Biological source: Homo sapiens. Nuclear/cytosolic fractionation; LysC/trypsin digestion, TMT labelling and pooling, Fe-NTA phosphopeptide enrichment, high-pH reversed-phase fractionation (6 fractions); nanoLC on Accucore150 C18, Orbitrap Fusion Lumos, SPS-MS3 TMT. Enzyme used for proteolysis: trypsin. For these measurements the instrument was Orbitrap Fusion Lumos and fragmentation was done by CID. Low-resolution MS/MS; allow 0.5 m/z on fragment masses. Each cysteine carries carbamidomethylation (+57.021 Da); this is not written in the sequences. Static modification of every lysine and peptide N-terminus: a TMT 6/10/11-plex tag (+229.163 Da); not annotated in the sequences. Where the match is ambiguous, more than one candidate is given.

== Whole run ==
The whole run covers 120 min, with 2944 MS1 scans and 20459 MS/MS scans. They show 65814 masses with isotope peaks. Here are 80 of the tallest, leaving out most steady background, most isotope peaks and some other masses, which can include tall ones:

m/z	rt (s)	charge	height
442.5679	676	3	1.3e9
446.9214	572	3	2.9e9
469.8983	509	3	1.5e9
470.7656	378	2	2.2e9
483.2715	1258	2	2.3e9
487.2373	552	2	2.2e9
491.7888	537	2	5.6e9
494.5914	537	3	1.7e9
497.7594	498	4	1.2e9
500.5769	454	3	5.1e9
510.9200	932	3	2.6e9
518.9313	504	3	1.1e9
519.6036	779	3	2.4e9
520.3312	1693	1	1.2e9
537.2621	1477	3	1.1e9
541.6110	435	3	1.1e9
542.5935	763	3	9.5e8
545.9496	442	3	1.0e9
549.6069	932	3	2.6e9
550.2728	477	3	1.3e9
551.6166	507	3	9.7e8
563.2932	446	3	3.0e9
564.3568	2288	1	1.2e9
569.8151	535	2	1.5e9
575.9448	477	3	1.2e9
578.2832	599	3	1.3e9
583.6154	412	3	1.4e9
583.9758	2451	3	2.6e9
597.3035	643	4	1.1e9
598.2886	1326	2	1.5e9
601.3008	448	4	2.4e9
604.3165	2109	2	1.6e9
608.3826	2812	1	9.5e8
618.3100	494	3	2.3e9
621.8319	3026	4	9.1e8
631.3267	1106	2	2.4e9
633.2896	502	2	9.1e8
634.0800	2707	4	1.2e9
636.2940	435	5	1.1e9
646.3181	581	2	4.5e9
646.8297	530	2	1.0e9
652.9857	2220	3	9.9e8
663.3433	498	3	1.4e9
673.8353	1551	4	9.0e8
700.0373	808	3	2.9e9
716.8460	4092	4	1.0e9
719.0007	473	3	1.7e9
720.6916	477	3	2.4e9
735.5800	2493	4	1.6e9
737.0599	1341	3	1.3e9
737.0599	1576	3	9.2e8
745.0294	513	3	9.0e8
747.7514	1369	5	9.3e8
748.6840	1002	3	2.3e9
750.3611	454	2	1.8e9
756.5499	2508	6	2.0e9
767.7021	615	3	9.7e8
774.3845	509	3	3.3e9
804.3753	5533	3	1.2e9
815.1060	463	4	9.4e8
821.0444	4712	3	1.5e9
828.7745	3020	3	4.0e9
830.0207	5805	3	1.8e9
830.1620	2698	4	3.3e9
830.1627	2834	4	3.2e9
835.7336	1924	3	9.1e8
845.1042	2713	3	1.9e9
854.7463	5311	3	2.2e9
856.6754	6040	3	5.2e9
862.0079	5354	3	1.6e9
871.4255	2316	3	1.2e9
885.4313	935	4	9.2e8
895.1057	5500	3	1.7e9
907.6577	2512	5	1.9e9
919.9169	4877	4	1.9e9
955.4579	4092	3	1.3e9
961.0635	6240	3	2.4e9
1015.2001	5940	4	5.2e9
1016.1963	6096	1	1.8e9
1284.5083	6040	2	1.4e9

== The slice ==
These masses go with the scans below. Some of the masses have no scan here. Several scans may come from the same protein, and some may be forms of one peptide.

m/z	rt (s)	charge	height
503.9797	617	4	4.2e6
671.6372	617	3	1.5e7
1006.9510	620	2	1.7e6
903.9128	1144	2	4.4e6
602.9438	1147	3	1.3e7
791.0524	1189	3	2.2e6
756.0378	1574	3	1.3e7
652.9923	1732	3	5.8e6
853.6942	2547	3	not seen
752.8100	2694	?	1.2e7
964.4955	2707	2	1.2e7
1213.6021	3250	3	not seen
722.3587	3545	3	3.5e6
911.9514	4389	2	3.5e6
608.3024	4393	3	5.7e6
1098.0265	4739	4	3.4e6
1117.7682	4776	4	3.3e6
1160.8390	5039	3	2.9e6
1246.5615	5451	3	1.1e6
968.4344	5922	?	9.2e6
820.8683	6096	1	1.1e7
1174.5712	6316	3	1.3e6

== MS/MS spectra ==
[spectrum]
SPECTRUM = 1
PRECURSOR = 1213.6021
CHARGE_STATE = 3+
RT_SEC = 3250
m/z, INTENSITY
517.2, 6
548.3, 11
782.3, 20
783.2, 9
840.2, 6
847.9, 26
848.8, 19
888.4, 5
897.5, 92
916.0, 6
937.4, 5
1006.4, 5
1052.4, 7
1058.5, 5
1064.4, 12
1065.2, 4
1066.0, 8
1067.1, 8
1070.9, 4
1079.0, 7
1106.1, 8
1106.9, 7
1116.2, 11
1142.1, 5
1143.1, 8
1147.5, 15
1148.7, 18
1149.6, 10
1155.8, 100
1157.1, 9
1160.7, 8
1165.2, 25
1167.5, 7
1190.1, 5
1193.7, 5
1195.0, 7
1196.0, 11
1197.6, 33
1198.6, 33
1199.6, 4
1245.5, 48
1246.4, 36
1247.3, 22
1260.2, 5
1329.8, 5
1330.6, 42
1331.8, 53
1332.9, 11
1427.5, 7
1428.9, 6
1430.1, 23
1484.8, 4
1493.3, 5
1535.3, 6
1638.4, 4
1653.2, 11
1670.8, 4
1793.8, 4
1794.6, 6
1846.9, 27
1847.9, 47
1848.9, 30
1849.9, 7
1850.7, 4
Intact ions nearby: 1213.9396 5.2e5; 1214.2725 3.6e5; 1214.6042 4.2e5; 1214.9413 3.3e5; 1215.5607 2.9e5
Fragment assignments: y10 1148.7, y11 1245.5, y16 1793.8, y16++ 897.5, y19++ 1058.5, y20++ 1106.9, y21++ 1155.8, y24++ 1331.8, y27++ 1493.3, b5 782.3, b10 1329.8, b20++ 1197.6, y8-NH3 937.4, y16-H2O++ 888.4, b5 13C 783.2, y10 13C 1149.6, y11 13C 1246.4
Candidates:
1. APQQQPPPQQPPPPQPPPQQ(+0.98)PPPPPSY(+79.97)SPAR | very weak
2. APQQQPPPQQPPPPQPPPQ(+0.98)QPPPPPSY(+79.97)SPAR | very weak
From: Heterogeneous nuclear ribonucleoprotein U-like protein 1 (HNRNPUL1, Q9BUJ2), if the peptide is right

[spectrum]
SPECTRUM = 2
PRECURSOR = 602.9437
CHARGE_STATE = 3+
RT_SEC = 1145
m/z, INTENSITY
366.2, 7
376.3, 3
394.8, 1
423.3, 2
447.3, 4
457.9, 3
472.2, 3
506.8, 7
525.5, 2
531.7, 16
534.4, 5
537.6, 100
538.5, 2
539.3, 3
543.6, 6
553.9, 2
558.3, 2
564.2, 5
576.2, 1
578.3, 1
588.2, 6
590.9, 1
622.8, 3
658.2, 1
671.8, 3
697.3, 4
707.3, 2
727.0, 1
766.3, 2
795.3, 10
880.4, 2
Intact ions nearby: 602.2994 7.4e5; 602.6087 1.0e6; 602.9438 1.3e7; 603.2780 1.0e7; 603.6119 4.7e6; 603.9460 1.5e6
Fragment assignments: y1 376.3, y2 447.3, y3 534.4, y4 697.3, b6++ 472.2, y5-H3PO4 766.3, b4-H3PO4++ 366.2, b6-H3PO4++ 423.3, b7-H3PO4++ 506.8, b8-H3PO4++ 588.2
Candidates:
1. REFS(+79.97)GGS(+79.97)YSAK | very strong
From: Serine/threonine-protein kinase MRCK alpha (CDC42BPA, Q5VT25)

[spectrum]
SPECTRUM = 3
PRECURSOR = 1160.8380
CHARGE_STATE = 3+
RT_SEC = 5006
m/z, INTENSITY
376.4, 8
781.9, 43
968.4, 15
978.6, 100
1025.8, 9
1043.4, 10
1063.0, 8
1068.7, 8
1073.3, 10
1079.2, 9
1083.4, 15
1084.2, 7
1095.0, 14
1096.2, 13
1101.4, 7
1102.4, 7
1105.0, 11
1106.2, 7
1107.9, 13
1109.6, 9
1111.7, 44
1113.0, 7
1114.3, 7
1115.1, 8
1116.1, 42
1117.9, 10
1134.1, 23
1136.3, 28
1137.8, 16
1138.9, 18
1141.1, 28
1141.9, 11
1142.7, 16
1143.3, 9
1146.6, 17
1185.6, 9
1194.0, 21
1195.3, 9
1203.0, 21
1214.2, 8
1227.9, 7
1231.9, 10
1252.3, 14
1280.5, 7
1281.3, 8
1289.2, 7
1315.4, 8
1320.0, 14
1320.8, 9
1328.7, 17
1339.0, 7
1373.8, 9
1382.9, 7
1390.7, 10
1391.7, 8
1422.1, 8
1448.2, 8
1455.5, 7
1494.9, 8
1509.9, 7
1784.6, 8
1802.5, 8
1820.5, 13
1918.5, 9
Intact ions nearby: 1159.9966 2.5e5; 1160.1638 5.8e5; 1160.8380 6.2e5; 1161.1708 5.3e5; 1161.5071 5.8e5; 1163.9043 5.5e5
Fragment assignments: y1 376.4, y7 978.6, y12++ 781.9, y15++ 968.4, y16++ 1025.8, y17++ 1083.4, y18++ 1141.1, y21++ 1320.0, b10 1315.4, b15 1918.5, b20++ 1252.3, b25++ 1509.9, y10-H2O 1373.8, y24-H3PO4++ 1455.5, b18-H2O++ 1117.9, b20-H3PO4++ 1203.0
Candidates:
1. SGVS(+79.97)SDNEDDDDEEDGNYLHPSLFASK | weak
2. SGVSS(+79.97)DNEDDDDEEDGNYLHPSLFASK | very weak
3. S(+79.97)GVSSDNEDDDDEEDGNYLHPSLFASK | very weak
The site of the modification is ambiguous.
From: Splicing factor, suppressor of white-apricot homolog (SFSWAP, Q12872)

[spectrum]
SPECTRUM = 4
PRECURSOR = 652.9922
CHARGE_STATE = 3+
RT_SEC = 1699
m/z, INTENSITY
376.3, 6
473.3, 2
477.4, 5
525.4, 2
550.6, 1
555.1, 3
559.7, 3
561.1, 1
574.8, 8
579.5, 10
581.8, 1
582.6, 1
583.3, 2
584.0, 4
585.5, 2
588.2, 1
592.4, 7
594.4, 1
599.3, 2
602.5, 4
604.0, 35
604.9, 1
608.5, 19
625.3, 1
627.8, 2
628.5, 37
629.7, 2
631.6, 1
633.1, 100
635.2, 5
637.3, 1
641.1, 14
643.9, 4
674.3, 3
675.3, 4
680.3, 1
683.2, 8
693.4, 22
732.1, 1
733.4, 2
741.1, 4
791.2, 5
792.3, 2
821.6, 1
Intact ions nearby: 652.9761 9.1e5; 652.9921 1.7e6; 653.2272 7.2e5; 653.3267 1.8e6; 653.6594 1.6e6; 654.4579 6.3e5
Fragment assignments: y1 376.3, y2 477.4, y3 592.4, y4 693.4, b9++ 633.1, b10++ 683.2, b9-H3PO4++ 584.0, b10-H2O++ 674.3
Candidates:
1. LNQSS(+79.97)PDNVTDTK | strong
2. LNQS(+79.97)SPDNVTDTK | very weak
The site of the modification is ambiguous.
From: Calmodulin-regulated spectrin-associated protein 2 (CAMSAP2, Q08AD1)

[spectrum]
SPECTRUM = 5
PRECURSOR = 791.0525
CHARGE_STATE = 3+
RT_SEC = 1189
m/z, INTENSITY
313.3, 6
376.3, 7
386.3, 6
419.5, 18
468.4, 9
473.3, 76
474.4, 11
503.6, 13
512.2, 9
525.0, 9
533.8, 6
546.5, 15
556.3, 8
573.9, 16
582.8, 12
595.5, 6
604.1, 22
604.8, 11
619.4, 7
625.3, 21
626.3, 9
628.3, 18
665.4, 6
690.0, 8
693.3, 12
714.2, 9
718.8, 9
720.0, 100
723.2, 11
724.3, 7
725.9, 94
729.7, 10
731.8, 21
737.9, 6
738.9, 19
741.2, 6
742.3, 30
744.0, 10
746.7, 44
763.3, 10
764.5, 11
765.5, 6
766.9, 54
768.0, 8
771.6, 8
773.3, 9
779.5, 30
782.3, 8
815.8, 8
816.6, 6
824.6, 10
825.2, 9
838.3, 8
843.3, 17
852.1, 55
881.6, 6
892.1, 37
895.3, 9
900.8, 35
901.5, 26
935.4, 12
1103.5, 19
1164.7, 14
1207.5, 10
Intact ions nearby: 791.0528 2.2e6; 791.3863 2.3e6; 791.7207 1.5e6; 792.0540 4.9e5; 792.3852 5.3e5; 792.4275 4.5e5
Fragment assignments: y1 376.3, y2 473.3, y4 741.2, y5 838.3, y6 895.3, y9 1207.5, y13++ 825.2, y14++ 881.6, b1 386.3, b6 935.4, b6++ 468.4, b8 1164.7, b11++ 738.9, y3-H3PO4 556.3, y9-H2O++ 595.5, y10-H3PO4++ 619.4, b4-H3PO4 625.3, b4-H3PO4++ 313.3, b6-H3PO4++ 419.5, b8-H3PO4++ 533.8, b8-H2O++ 573.9, b11-H3PO4++ 690.0, b13-H3PO4++ 766.9, b15-H3PO4++ 900.8, y7++ or b3-H3PO4 512.2, b8++ or b9-H3PO4++ 582.8, y11++ or b12-H3PO4++ 718.8, y2 13C 474.4, b4-H3PO4 13C 626.3
Candidates:
1. RGS(+79.97)LPDTQPSQGPST(+79.97)PK | moderate
2. RGS(+79.97)LPDTQPSQGPS(+79.97)TPK | very weak
The site of the modification is ambiguous.
From: Kinesin-like protein KIF18B (KIF18B, Q86Y91)

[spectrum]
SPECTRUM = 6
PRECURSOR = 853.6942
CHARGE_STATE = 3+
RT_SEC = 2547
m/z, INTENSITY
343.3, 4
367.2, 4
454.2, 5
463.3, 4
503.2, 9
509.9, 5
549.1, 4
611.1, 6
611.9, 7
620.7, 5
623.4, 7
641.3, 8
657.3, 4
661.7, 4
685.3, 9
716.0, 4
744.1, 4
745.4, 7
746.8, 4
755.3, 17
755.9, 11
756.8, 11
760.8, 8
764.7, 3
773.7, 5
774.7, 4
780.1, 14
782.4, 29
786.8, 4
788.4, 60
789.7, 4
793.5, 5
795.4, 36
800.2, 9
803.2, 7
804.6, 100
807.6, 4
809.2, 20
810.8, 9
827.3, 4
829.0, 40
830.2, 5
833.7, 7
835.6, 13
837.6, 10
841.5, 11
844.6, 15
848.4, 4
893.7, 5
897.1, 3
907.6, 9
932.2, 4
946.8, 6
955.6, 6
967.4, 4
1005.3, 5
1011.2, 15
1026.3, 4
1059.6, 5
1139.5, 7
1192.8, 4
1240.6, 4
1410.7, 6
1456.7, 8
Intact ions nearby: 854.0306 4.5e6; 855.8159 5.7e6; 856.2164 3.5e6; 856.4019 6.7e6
Fragment assignments: y9 1005.3, y9++ 503.2, b4 685.3, b5 848.4, b6 1011.2, b7 1139.5, b8 1240.6, y5-H3PO4 549.1, y7-H2O 803.2, y9-H3PO4++ 454.2, y11-H3PO4++ 611.1, y12-H3PO4++ 661.7, b10-H3PO4 1456.7
Candidates:
1. TPEQYYQTFS(+79.97)PSSSHS(+79.97)PAR | moderate
2. TPEQYYQTFS(+79.97)PSSS(+79.97)HSPAR | very weak
3. TPEQYYQTFS(+79.97)PSS(+79.97)SHSPAR | very weak
The site of the modification is ambiguous.
From: Retinoic acid-induced protein 1 (RAI1, Q7Z5J4)

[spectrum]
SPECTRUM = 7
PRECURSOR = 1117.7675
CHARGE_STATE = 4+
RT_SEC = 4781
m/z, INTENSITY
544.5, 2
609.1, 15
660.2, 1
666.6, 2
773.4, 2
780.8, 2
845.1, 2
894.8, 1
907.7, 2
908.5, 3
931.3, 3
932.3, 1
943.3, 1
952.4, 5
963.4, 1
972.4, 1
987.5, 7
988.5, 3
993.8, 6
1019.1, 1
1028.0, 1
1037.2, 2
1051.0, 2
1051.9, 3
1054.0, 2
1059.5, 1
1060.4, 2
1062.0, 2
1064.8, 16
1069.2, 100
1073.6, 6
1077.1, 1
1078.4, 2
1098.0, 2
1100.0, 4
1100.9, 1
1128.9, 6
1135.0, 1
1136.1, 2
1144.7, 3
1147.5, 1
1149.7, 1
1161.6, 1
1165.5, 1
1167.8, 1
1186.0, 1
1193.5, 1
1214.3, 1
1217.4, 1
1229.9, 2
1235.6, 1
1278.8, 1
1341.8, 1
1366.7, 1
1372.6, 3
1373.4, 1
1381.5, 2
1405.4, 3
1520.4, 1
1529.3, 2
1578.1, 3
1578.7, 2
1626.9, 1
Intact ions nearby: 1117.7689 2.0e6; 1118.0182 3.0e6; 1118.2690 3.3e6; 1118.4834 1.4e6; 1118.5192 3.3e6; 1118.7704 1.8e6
Fragment assignments: y6 931.3, y7++ 544.5, y8++ 609.1, y12++ 845.1, b7 987.5, y16-H3PO4++ 1037.2, b14-H3PO4++ 993.8, b15-H3PO4++ 1051.0, b18-H3PO4++ 1229.9, b24-H3PO4++ 1578.1, y6 13C 932.3, b7 13C 988.5
Candidates:
1. TSELIVDGQEEKDT(+79.97)DVEEGS(+79.97)EVEDERPAWNSK | strong
2. TS(+79.97)ELIVDGQEEKDTDVEEGS(+79.97)EVEDERPAWNSK | very weak
The site of the modification is ambiguous.
From: Sodium-dependent neutral amino acid transporter B(0)AT2 (SLC6A15, Q9H2J7)

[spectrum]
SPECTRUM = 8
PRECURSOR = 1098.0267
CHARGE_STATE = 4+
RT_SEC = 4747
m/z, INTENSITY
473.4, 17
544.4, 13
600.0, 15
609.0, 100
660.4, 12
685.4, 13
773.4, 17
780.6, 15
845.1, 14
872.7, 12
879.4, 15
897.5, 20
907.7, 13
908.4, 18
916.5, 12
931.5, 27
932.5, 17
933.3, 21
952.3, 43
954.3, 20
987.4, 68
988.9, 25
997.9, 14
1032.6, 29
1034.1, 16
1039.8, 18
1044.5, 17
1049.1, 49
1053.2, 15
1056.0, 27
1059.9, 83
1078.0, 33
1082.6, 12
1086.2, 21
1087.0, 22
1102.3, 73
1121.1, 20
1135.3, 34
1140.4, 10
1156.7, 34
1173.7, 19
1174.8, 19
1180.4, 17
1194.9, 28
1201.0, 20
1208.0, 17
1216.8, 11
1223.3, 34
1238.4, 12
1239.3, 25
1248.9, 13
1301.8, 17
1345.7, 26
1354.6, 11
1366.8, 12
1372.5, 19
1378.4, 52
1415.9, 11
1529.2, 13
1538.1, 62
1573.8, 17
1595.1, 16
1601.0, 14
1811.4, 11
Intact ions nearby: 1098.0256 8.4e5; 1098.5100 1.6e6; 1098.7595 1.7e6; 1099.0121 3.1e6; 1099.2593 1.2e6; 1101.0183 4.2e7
Fragment assignments: y6 931.5, y7++ 544.4, y8 1216.8, y8++ 609.0, y11++ 780.6, y12++ 845.1, y16++ 1086.2, y17++ 1135.3, b4 660.4, b5 773.4, b6 872.7, b7 987.4, b8 1044.5, b13++ 952.3, b15++ 1059.9, b23++ 1529.2, b22-H3PO4++ 1415.9, b24-H3PO4++ 1538.1, b20-H3PO4++ or b10 1301.8, y6 13C 932.5
Candidates:
1. TSELIVDGQEEKDTDVEEGS(+79.97)EVEDERPAWNSK picked at isotope +1 | strong
From: Sodium-dependent neutral amino acid transporter B(0)AT2 (SLC6A15, Q9H2J7)

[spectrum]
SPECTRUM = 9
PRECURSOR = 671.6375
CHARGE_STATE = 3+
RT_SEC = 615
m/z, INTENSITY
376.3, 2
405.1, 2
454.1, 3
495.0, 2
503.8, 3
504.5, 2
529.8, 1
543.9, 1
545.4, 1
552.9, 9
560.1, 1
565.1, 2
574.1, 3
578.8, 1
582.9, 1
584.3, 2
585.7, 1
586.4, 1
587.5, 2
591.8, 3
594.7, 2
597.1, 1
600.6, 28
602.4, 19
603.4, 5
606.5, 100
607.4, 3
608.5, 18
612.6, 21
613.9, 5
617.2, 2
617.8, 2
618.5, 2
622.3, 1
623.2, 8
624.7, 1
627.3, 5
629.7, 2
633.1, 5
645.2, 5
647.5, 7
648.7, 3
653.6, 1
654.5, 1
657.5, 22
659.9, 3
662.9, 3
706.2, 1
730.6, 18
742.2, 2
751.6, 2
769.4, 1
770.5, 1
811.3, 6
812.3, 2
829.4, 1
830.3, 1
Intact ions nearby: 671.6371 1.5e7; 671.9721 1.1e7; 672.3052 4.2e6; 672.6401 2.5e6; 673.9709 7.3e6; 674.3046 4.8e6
Fragment assignments: y1 376.3, y3 602.4, y7++ 552.9, y3-H2O 584.3, b9-H3PO4++ 574.1, b10-H3PO4++ 657.5, y3 13C 603.4
Candidates:
1. FNGGHS(+79.97)PTHS(+79.97)PEK | strong
2. FNGGHSPT(+79.97)HS(+79.97)PEK | very weak
3. FNGGHS(+79.97)PT(+79.97)HSPEK | very weak
The site of the modification is ambiguous.
From: CD2-associated protein (CD2AP, Q9Y5K6)

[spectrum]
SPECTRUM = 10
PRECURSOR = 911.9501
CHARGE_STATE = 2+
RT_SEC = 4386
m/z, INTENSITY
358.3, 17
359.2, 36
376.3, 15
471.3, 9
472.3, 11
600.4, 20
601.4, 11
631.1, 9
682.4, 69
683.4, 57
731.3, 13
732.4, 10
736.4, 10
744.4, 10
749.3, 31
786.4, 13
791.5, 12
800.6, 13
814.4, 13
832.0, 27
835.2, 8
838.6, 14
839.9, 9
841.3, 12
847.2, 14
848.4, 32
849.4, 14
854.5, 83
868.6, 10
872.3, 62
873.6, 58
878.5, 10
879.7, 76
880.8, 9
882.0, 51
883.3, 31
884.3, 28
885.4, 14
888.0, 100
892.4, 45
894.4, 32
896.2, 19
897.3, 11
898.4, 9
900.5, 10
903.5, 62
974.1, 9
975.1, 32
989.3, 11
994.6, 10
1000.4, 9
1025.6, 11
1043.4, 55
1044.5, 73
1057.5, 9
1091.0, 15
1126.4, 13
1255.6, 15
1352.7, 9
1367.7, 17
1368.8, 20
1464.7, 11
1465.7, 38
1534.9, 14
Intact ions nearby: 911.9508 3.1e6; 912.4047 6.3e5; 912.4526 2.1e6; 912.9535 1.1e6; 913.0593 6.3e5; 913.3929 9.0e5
Fragment assignments: y3 359.2, y4 472.3, y6 682.4, y7 849.4, y11 1352.7, y12 1465.7, b1 358.3, b2 471.3, b3 600.4, b4 731.3, b10 1464.7, y7-H3PO4++ 376.3, y9-H3PO4 994.6, y12-H3PO4 1367.7, b7-H3PO4 1043.4
Candidates:
1. QLEMENS(+79.97)PLLSPR | very strong
From: Band 4.1-like protein 5 (EPB41L5, Q9HCM4)

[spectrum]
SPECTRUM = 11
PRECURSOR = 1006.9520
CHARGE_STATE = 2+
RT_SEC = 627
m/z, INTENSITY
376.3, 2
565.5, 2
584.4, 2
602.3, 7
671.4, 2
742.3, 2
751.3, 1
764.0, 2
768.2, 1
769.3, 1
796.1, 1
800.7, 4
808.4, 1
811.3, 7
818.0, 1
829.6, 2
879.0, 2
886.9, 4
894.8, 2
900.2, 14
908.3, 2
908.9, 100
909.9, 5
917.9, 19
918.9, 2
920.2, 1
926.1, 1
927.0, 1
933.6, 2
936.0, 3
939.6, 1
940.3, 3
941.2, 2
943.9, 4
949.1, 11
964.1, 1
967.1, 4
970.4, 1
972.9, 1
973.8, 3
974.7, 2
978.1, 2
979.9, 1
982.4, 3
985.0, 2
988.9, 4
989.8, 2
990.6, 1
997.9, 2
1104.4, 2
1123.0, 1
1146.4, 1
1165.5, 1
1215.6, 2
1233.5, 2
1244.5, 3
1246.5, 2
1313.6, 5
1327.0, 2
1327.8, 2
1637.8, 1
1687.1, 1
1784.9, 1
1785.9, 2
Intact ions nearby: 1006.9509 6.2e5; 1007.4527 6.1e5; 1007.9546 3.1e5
Fragment assignments: y1 376.3, y3 602.3, y7 1104.4, b9 1244.5, y4-H3PO4 671.4, y5-H3PO4 808.4, b6-H3PO4 811.3, b10-H3PO4 1313.6, precursor-H2O++ 997.9
Candidates:
1. FNGGHS(+79.97)PTHS(+79.97)PEK | very strong
From: CD2-associated protein (CD2AP, Q9Y5K6)

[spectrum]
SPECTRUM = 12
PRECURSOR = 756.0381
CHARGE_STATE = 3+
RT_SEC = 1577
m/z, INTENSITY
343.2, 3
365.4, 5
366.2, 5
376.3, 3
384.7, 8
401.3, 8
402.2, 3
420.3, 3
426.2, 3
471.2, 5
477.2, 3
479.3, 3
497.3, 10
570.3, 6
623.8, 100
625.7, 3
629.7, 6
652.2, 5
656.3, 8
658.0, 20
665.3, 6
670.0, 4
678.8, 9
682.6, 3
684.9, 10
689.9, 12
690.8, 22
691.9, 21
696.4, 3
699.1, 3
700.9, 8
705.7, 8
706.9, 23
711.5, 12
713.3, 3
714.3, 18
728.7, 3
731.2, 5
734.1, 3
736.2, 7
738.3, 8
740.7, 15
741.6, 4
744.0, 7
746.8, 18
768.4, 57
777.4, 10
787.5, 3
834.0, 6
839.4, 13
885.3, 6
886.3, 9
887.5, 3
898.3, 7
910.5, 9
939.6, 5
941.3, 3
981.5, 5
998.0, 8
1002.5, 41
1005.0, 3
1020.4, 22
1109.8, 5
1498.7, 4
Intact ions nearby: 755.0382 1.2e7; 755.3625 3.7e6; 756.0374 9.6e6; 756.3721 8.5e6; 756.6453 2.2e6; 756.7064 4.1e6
Fragment assignments: y3 343.2, y7 768.4, y7++ 384.7, y8 839.4, y9 910.5, y10 981.5, y13++ 623.8, b8 1020.4, b12++ 678.8, b14 1498.7, b16++ 834.0, b2-H2O 366.2, b8-H2O 1002.5, b12-H3PO4++ 629.7, b14-H3PO4++ 700.9, b14-H2O++ 740.7
Candidates:
1. GPSPSS(+79.97)PTPPAAAAPAEQAPR | weak
2. GPS(+79.97)PSSPTPPAAAAPAEQAPR | weak
3. GPSPS(+79.97)SPTPPAAAAPAEQAPR | very weak
The site of the modification is ambiguous.
From: Glucocorticoid-induced transcript 1 protein (GLCCI1, Q86VQ1)

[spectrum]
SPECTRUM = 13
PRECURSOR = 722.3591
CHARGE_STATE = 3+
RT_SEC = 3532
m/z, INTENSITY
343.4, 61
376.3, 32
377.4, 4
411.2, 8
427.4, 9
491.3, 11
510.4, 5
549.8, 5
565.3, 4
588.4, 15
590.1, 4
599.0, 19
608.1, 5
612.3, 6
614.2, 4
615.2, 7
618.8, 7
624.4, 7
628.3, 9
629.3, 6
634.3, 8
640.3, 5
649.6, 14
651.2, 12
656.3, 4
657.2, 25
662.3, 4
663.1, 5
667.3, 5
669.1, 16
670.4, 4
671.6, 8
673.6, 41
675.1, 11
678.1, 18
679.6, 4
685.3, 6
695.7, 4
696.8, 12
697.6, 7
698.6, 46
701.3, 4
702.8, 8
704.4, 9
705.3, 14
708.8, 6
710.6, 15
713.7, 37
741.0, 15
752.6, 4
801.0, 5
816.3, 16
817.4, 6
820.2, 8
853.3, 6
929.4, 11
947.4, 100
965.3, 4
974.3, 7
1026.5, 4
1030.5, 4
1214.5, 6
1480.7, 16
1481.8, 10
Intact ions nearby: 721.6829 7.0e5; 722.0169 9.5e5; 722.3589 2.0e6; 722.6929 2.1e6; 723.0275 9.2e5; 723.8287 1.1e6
Fragment assignments: y1 376.3, y2 491.3, y3 588.4, y4 685.3, y4++ 343.4, y6++ 427.4, y9++ 618.8, y10++ 675.1, y13++ 801.0, b1 411.2, b3 565.3, b4 662.3, b6 816.3, b7 929.4, b8 1030.5, b10++ 657.2, b11++ 705.3, b12 1480.7, b12++ 741.0, b10-H3PO4 1214.5, b11-H3PO4++ 656.3, a4 634.3, b11-H2O++ or b11-NH3++ 696.8, y1 13C 377.4, b6 13C 817.4, b12 13C 1481.8
Candidates:
1. T(+79.97)PGPPGLTTT(+79.97)PAPPDK | weak
2. T(+79.97)PGPPGLTT(+79.97)TPAPPDK | weak
3. T(+79.97)PGPPGLT(+79.97)TTPAPPDK | very weak
The site of the modification is ambiguous.
From: Retinoic acid-induced protein 1 (RAI1, Q7Z5J4)

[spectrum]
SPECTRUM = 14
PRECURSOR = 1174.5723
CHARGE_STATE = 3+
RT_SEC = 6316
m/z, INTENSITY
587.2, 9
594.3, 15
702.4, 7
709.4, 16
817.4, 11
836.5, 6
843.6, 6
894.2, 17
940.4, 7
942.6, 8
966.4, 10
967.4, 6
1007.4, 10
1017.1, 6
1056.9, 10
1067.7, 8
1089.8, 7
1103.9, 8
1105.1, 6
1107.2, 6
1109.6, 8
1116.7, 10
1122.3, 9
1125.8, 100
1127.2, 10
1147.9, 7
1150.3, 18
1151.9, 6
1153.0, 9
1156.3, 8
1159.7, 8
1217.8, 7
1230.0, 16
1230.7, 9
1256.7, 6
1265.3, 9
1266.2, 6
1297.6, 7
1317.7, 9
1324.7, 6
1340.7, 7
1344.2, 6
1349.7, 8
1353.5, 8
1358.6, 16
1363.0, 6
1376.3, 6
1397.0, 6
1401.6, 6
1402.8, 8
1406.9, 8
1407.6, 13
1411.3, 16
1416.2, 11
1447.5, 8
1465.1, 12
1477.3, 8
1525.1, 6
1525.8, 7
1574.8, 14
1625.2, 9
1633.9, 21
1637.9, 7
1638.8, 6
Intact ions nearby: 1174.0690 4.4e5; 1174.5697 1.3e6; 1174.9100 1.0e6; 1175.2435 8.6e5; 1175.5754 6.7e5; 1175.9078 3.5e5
Fragment assignments: y3 594.3, y4 709.4, y7 966.4, y13 1637.9, y16++ 1105.1, y20++ 1353.5, y23++ 1525.8, b3 587.2, b4 702.4, b5 817.4, b20++ 1349.7, b21++ 1407.6, b22++ 1465.1, y20-H2O++ 1344.2, y21-H2O++ 1401.6, b11-H3PO4++ 836.5, b12-H3PO4++ 894.2, b18-H3PO4++ 1230.0, b19-H3PO4++ 1265.3, b20-H2O++ 1340.7, b21-H3PO4++ 1358.6, y7 13C 967.4, y13 13C 1638.8
Candidates:
1. ELDDDVTES(+79.97)VKDLLSNEDAADDAFK | moderate
2. ELDDDVT(+79.97)ESVKDLLSNEDAADDAFK | very weak
The site of the modification is ambiguous.
From: Sodium-dependent neutral amino acid transporter B(0)AT2 (SLC6A15, Q9H2J7)

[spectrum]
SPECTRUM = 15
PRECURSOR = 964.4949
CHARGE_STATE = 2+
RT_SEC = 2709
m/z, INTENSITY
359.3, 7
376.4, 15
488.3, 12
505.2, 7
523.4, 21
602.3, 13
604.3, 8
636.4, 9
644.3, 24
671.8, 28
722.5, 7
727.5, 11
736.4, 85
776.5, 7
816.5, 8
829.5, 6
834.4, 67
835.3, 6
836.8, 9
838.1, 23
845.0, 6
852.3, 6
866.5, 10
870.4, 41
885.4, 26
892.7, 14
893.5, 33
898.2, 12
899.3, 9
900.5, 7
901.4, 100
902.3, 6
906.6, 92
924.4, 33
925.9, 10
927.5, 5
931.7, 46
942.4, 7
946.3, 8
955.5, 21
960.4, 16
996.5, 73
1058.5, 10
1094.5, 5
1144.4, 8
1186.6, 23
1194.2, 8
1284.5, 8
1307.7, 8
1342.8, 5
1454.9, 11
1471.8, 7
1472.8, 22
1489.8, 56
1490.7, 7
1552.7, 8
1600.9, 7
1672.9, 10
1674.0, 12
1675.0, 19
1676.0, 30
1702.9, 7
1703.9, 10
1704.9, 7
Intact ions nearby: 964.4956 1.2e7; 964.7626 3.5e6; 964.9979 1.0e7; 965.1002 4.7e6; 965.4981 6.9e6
Fragment assignments: y1 376.4, y2 523.4, y3 636.4, y5 834.4, y7 1058.5, y9 1284.5, b2 488.3, b3 644.3, b5 870.4, b6 927.5, b7 1094.5, y2-H2O 505.2, y5-H2O 816.5, y7-H3PO4 960.4, y9-H3PO4 1186.6, y10-H3PO4 1342.8, y10-H3PO4++ 671.8, y11-H3PO4 1471.8, y11-H3PO4++ 736.4, y11-H2O++ 776.5, b5-H2O 852.3, b7-H3PO4 996.5, b10-H3PO4 1307.7, b11-H3PO4 1454.9, precursor-H2O++ 955.5, y5 13C 835.3
Candidates:
1. EERPEGS(+79.97)PTLFK | very strong
From: Retinoic acid-induced protein 1 (RAI1, Q7Z5J4)

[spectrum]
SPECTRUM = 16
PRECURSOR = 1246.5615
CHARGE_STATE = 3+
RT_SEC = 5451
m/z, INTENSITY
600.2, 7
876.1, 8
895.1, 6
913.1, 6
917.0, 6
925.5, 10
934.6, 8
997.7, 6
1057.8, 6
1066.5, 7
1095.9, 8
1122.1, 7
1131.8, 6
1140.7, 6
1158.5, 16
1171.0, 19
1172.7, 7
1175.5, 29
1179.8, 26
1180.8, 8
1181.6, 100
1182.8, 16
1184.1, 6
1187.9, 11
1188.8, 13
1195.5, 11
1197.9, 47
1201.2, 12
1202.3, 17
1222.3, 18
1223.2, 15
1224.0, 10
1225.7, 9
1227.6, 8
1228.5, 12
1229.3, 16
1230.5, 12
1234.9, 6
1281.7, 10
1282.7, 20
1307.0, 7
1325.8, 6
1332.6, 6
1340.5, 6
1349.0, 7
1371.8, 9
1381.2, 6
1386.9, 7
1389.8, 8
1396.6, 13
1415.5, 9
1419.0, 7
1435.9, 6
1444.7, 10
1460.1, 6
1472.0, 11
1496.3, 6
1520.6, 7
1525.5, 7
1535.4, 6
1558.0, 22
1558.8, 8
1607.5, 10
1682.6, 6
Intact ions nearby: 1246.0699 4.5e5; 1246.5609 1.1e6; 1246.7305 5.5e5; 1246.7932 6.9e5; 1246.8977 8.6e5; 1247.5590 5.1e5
Fragment assignments: y9 1281.7, y10 1396.6, y16++ 997.7, y19++ 1158.5, y24++ 1472.0, b19++ 1171.0, b4-H3PO4 600.2, b19-H3PO4++ 1122.1, b20-H3PO4++ 1179.8, b23-H3PO4++ 1349.0, y14++ or y6-NH3 925.5
Candidates:
1. TEAS(+79.97)PESMLS(+79.97)PSHGSNPIEDPLEAETQHK picked at isotope +1 | very weak
2. TEAS(+79.97)PES(+79.97)MLSPSHGSNPIEDPLEAETQHK picked at isotope +1 | very weak
3. TEASPESMLS(+79.97)PS(+79.97)HGSNPIEDPLEAETQHK picked at isotope +1 | very weak
4. TEASPESMLS(+79.97)PSHGS(+79.97)NPIEDPLEAETQHK picked at isotope +1 | very weak
The site of the modification is ambiguous.
From: Isoform 2 of Bromodomain-containing protein 8 (BRD8, Q9H0E9-2) (or a close relative), if the peptide is right

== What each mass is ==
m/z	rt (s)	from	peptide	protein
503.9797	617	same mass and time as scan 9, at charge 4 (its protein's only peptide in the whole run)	FNGGHS(+79.97)PTHS(+79.97)PEK (site uncertain)	CD2AP (rests on one peptide)
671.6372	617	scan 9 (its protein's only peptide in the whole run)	FNGGHS(+79.97)PTHS(+79.97)PEK (site uncertain)	CD2AP (rests on one peptide)
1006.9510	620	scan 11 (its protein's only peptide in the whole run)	FNGGHS(+79.97)PTHS(+79.97)PEK	CD2AP (rests on one peptide)
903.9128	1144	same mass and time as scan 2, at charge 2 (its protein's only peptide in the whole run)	REFS(+79.97)GGS(+79.97)YSAK	CDC42BPA (rests on one peptide)
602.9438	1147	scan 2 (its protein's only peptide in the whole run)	REFS(+79.97)GGS(+79.97)YSAK	CDC42BPA (rests on one peptide)
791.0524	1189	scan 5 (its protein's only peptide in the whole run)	RGS(+79.97)LPDTQPSQGPST(+79.97)PK (site uncertain)	KIF18B (rests on one peptide)
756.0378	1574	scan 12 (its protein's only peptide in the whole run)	GPSPSS(+79.97)PTPPAAAAPAEQAPR (site uncertain)	GLCCI1 (rests on one peptide)
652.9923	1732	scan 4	LNQSS(+79.97)PDNVTDTK (site uncertain)	CAMSAP2
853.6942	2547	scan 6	TPEQYYQTFS(+79.97)PSSSHS(+79.97)PAR (site uncertain)	RAI1
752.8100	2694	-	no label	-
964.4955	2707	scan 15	EERPEGS(+79.97)PTLFK	RAI1
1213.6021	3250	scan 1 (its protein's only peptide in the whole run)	APQQQPPPQQPPPPQPPPQQ(+0.98)PPPPPSY(+79.97)SPAR (only a guess)	HNRNPUL1, if the peptide is right (rests on one peptide)
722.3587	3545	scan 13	T(+79.97)PGPPGLTTT(+79.97)PAPPDK (site uncertain)	RAI1
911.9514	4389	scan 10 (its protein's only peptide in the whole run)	QLEMENS(+79.97)PLLSPR	EPB41L5 (rests on one peptide)
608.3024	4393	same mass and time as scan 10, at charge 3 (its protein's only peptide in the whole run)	QLEMENS(+79.97)PLLSPR	EPB41L5 (rests on one peptide)
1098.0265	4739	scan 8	TSELIVDGQEEKDTDVEEGS(+79.97)EVEDERPAWNSK picked at isotope +1	SLC6A15
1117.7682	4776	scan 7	TSELIVDGQEEKDT(+79.97)DVEEGS(+79.97)EVEDERPAWNSK (site uncertain)	SLC6A15
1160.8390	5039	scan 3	SGVS(+79.97)SDNEDDDDEEDGNYLHPSLFASK (site uncertain)	SFSWAP
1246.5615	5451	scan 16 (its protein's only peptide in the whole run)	TEAS(+79.97)PESMLS(+79.97)PSHGSNPIEDPLEAETQHK picked at isotope +1 (only a guess)	BRD8 (or a close relative), if the peptide is right (rests on one peptide)
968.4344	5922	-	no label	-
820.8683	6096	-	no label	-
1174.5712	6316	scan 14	ELDDDVTES(+79.97)VKDLLSNEDAADDAFK (site uncertain)	SLC6A15

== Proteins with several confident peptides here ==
- Scans 6, 13 and 15: 3 peptides of Retinoic acid-induced protein 1 (RAI1, Q7Z5J4). These scans cover residues 330-348, 1068-1083 and 1260-1271 of its 1906 residues.
- Scans 7, 8 and 14: 2 peptides of Sodium-dependent neutral amino acid transporter B(0)AT2 (SLC6A15, Q9H2J7). These scans cover residues 11-67 of its 730 residues.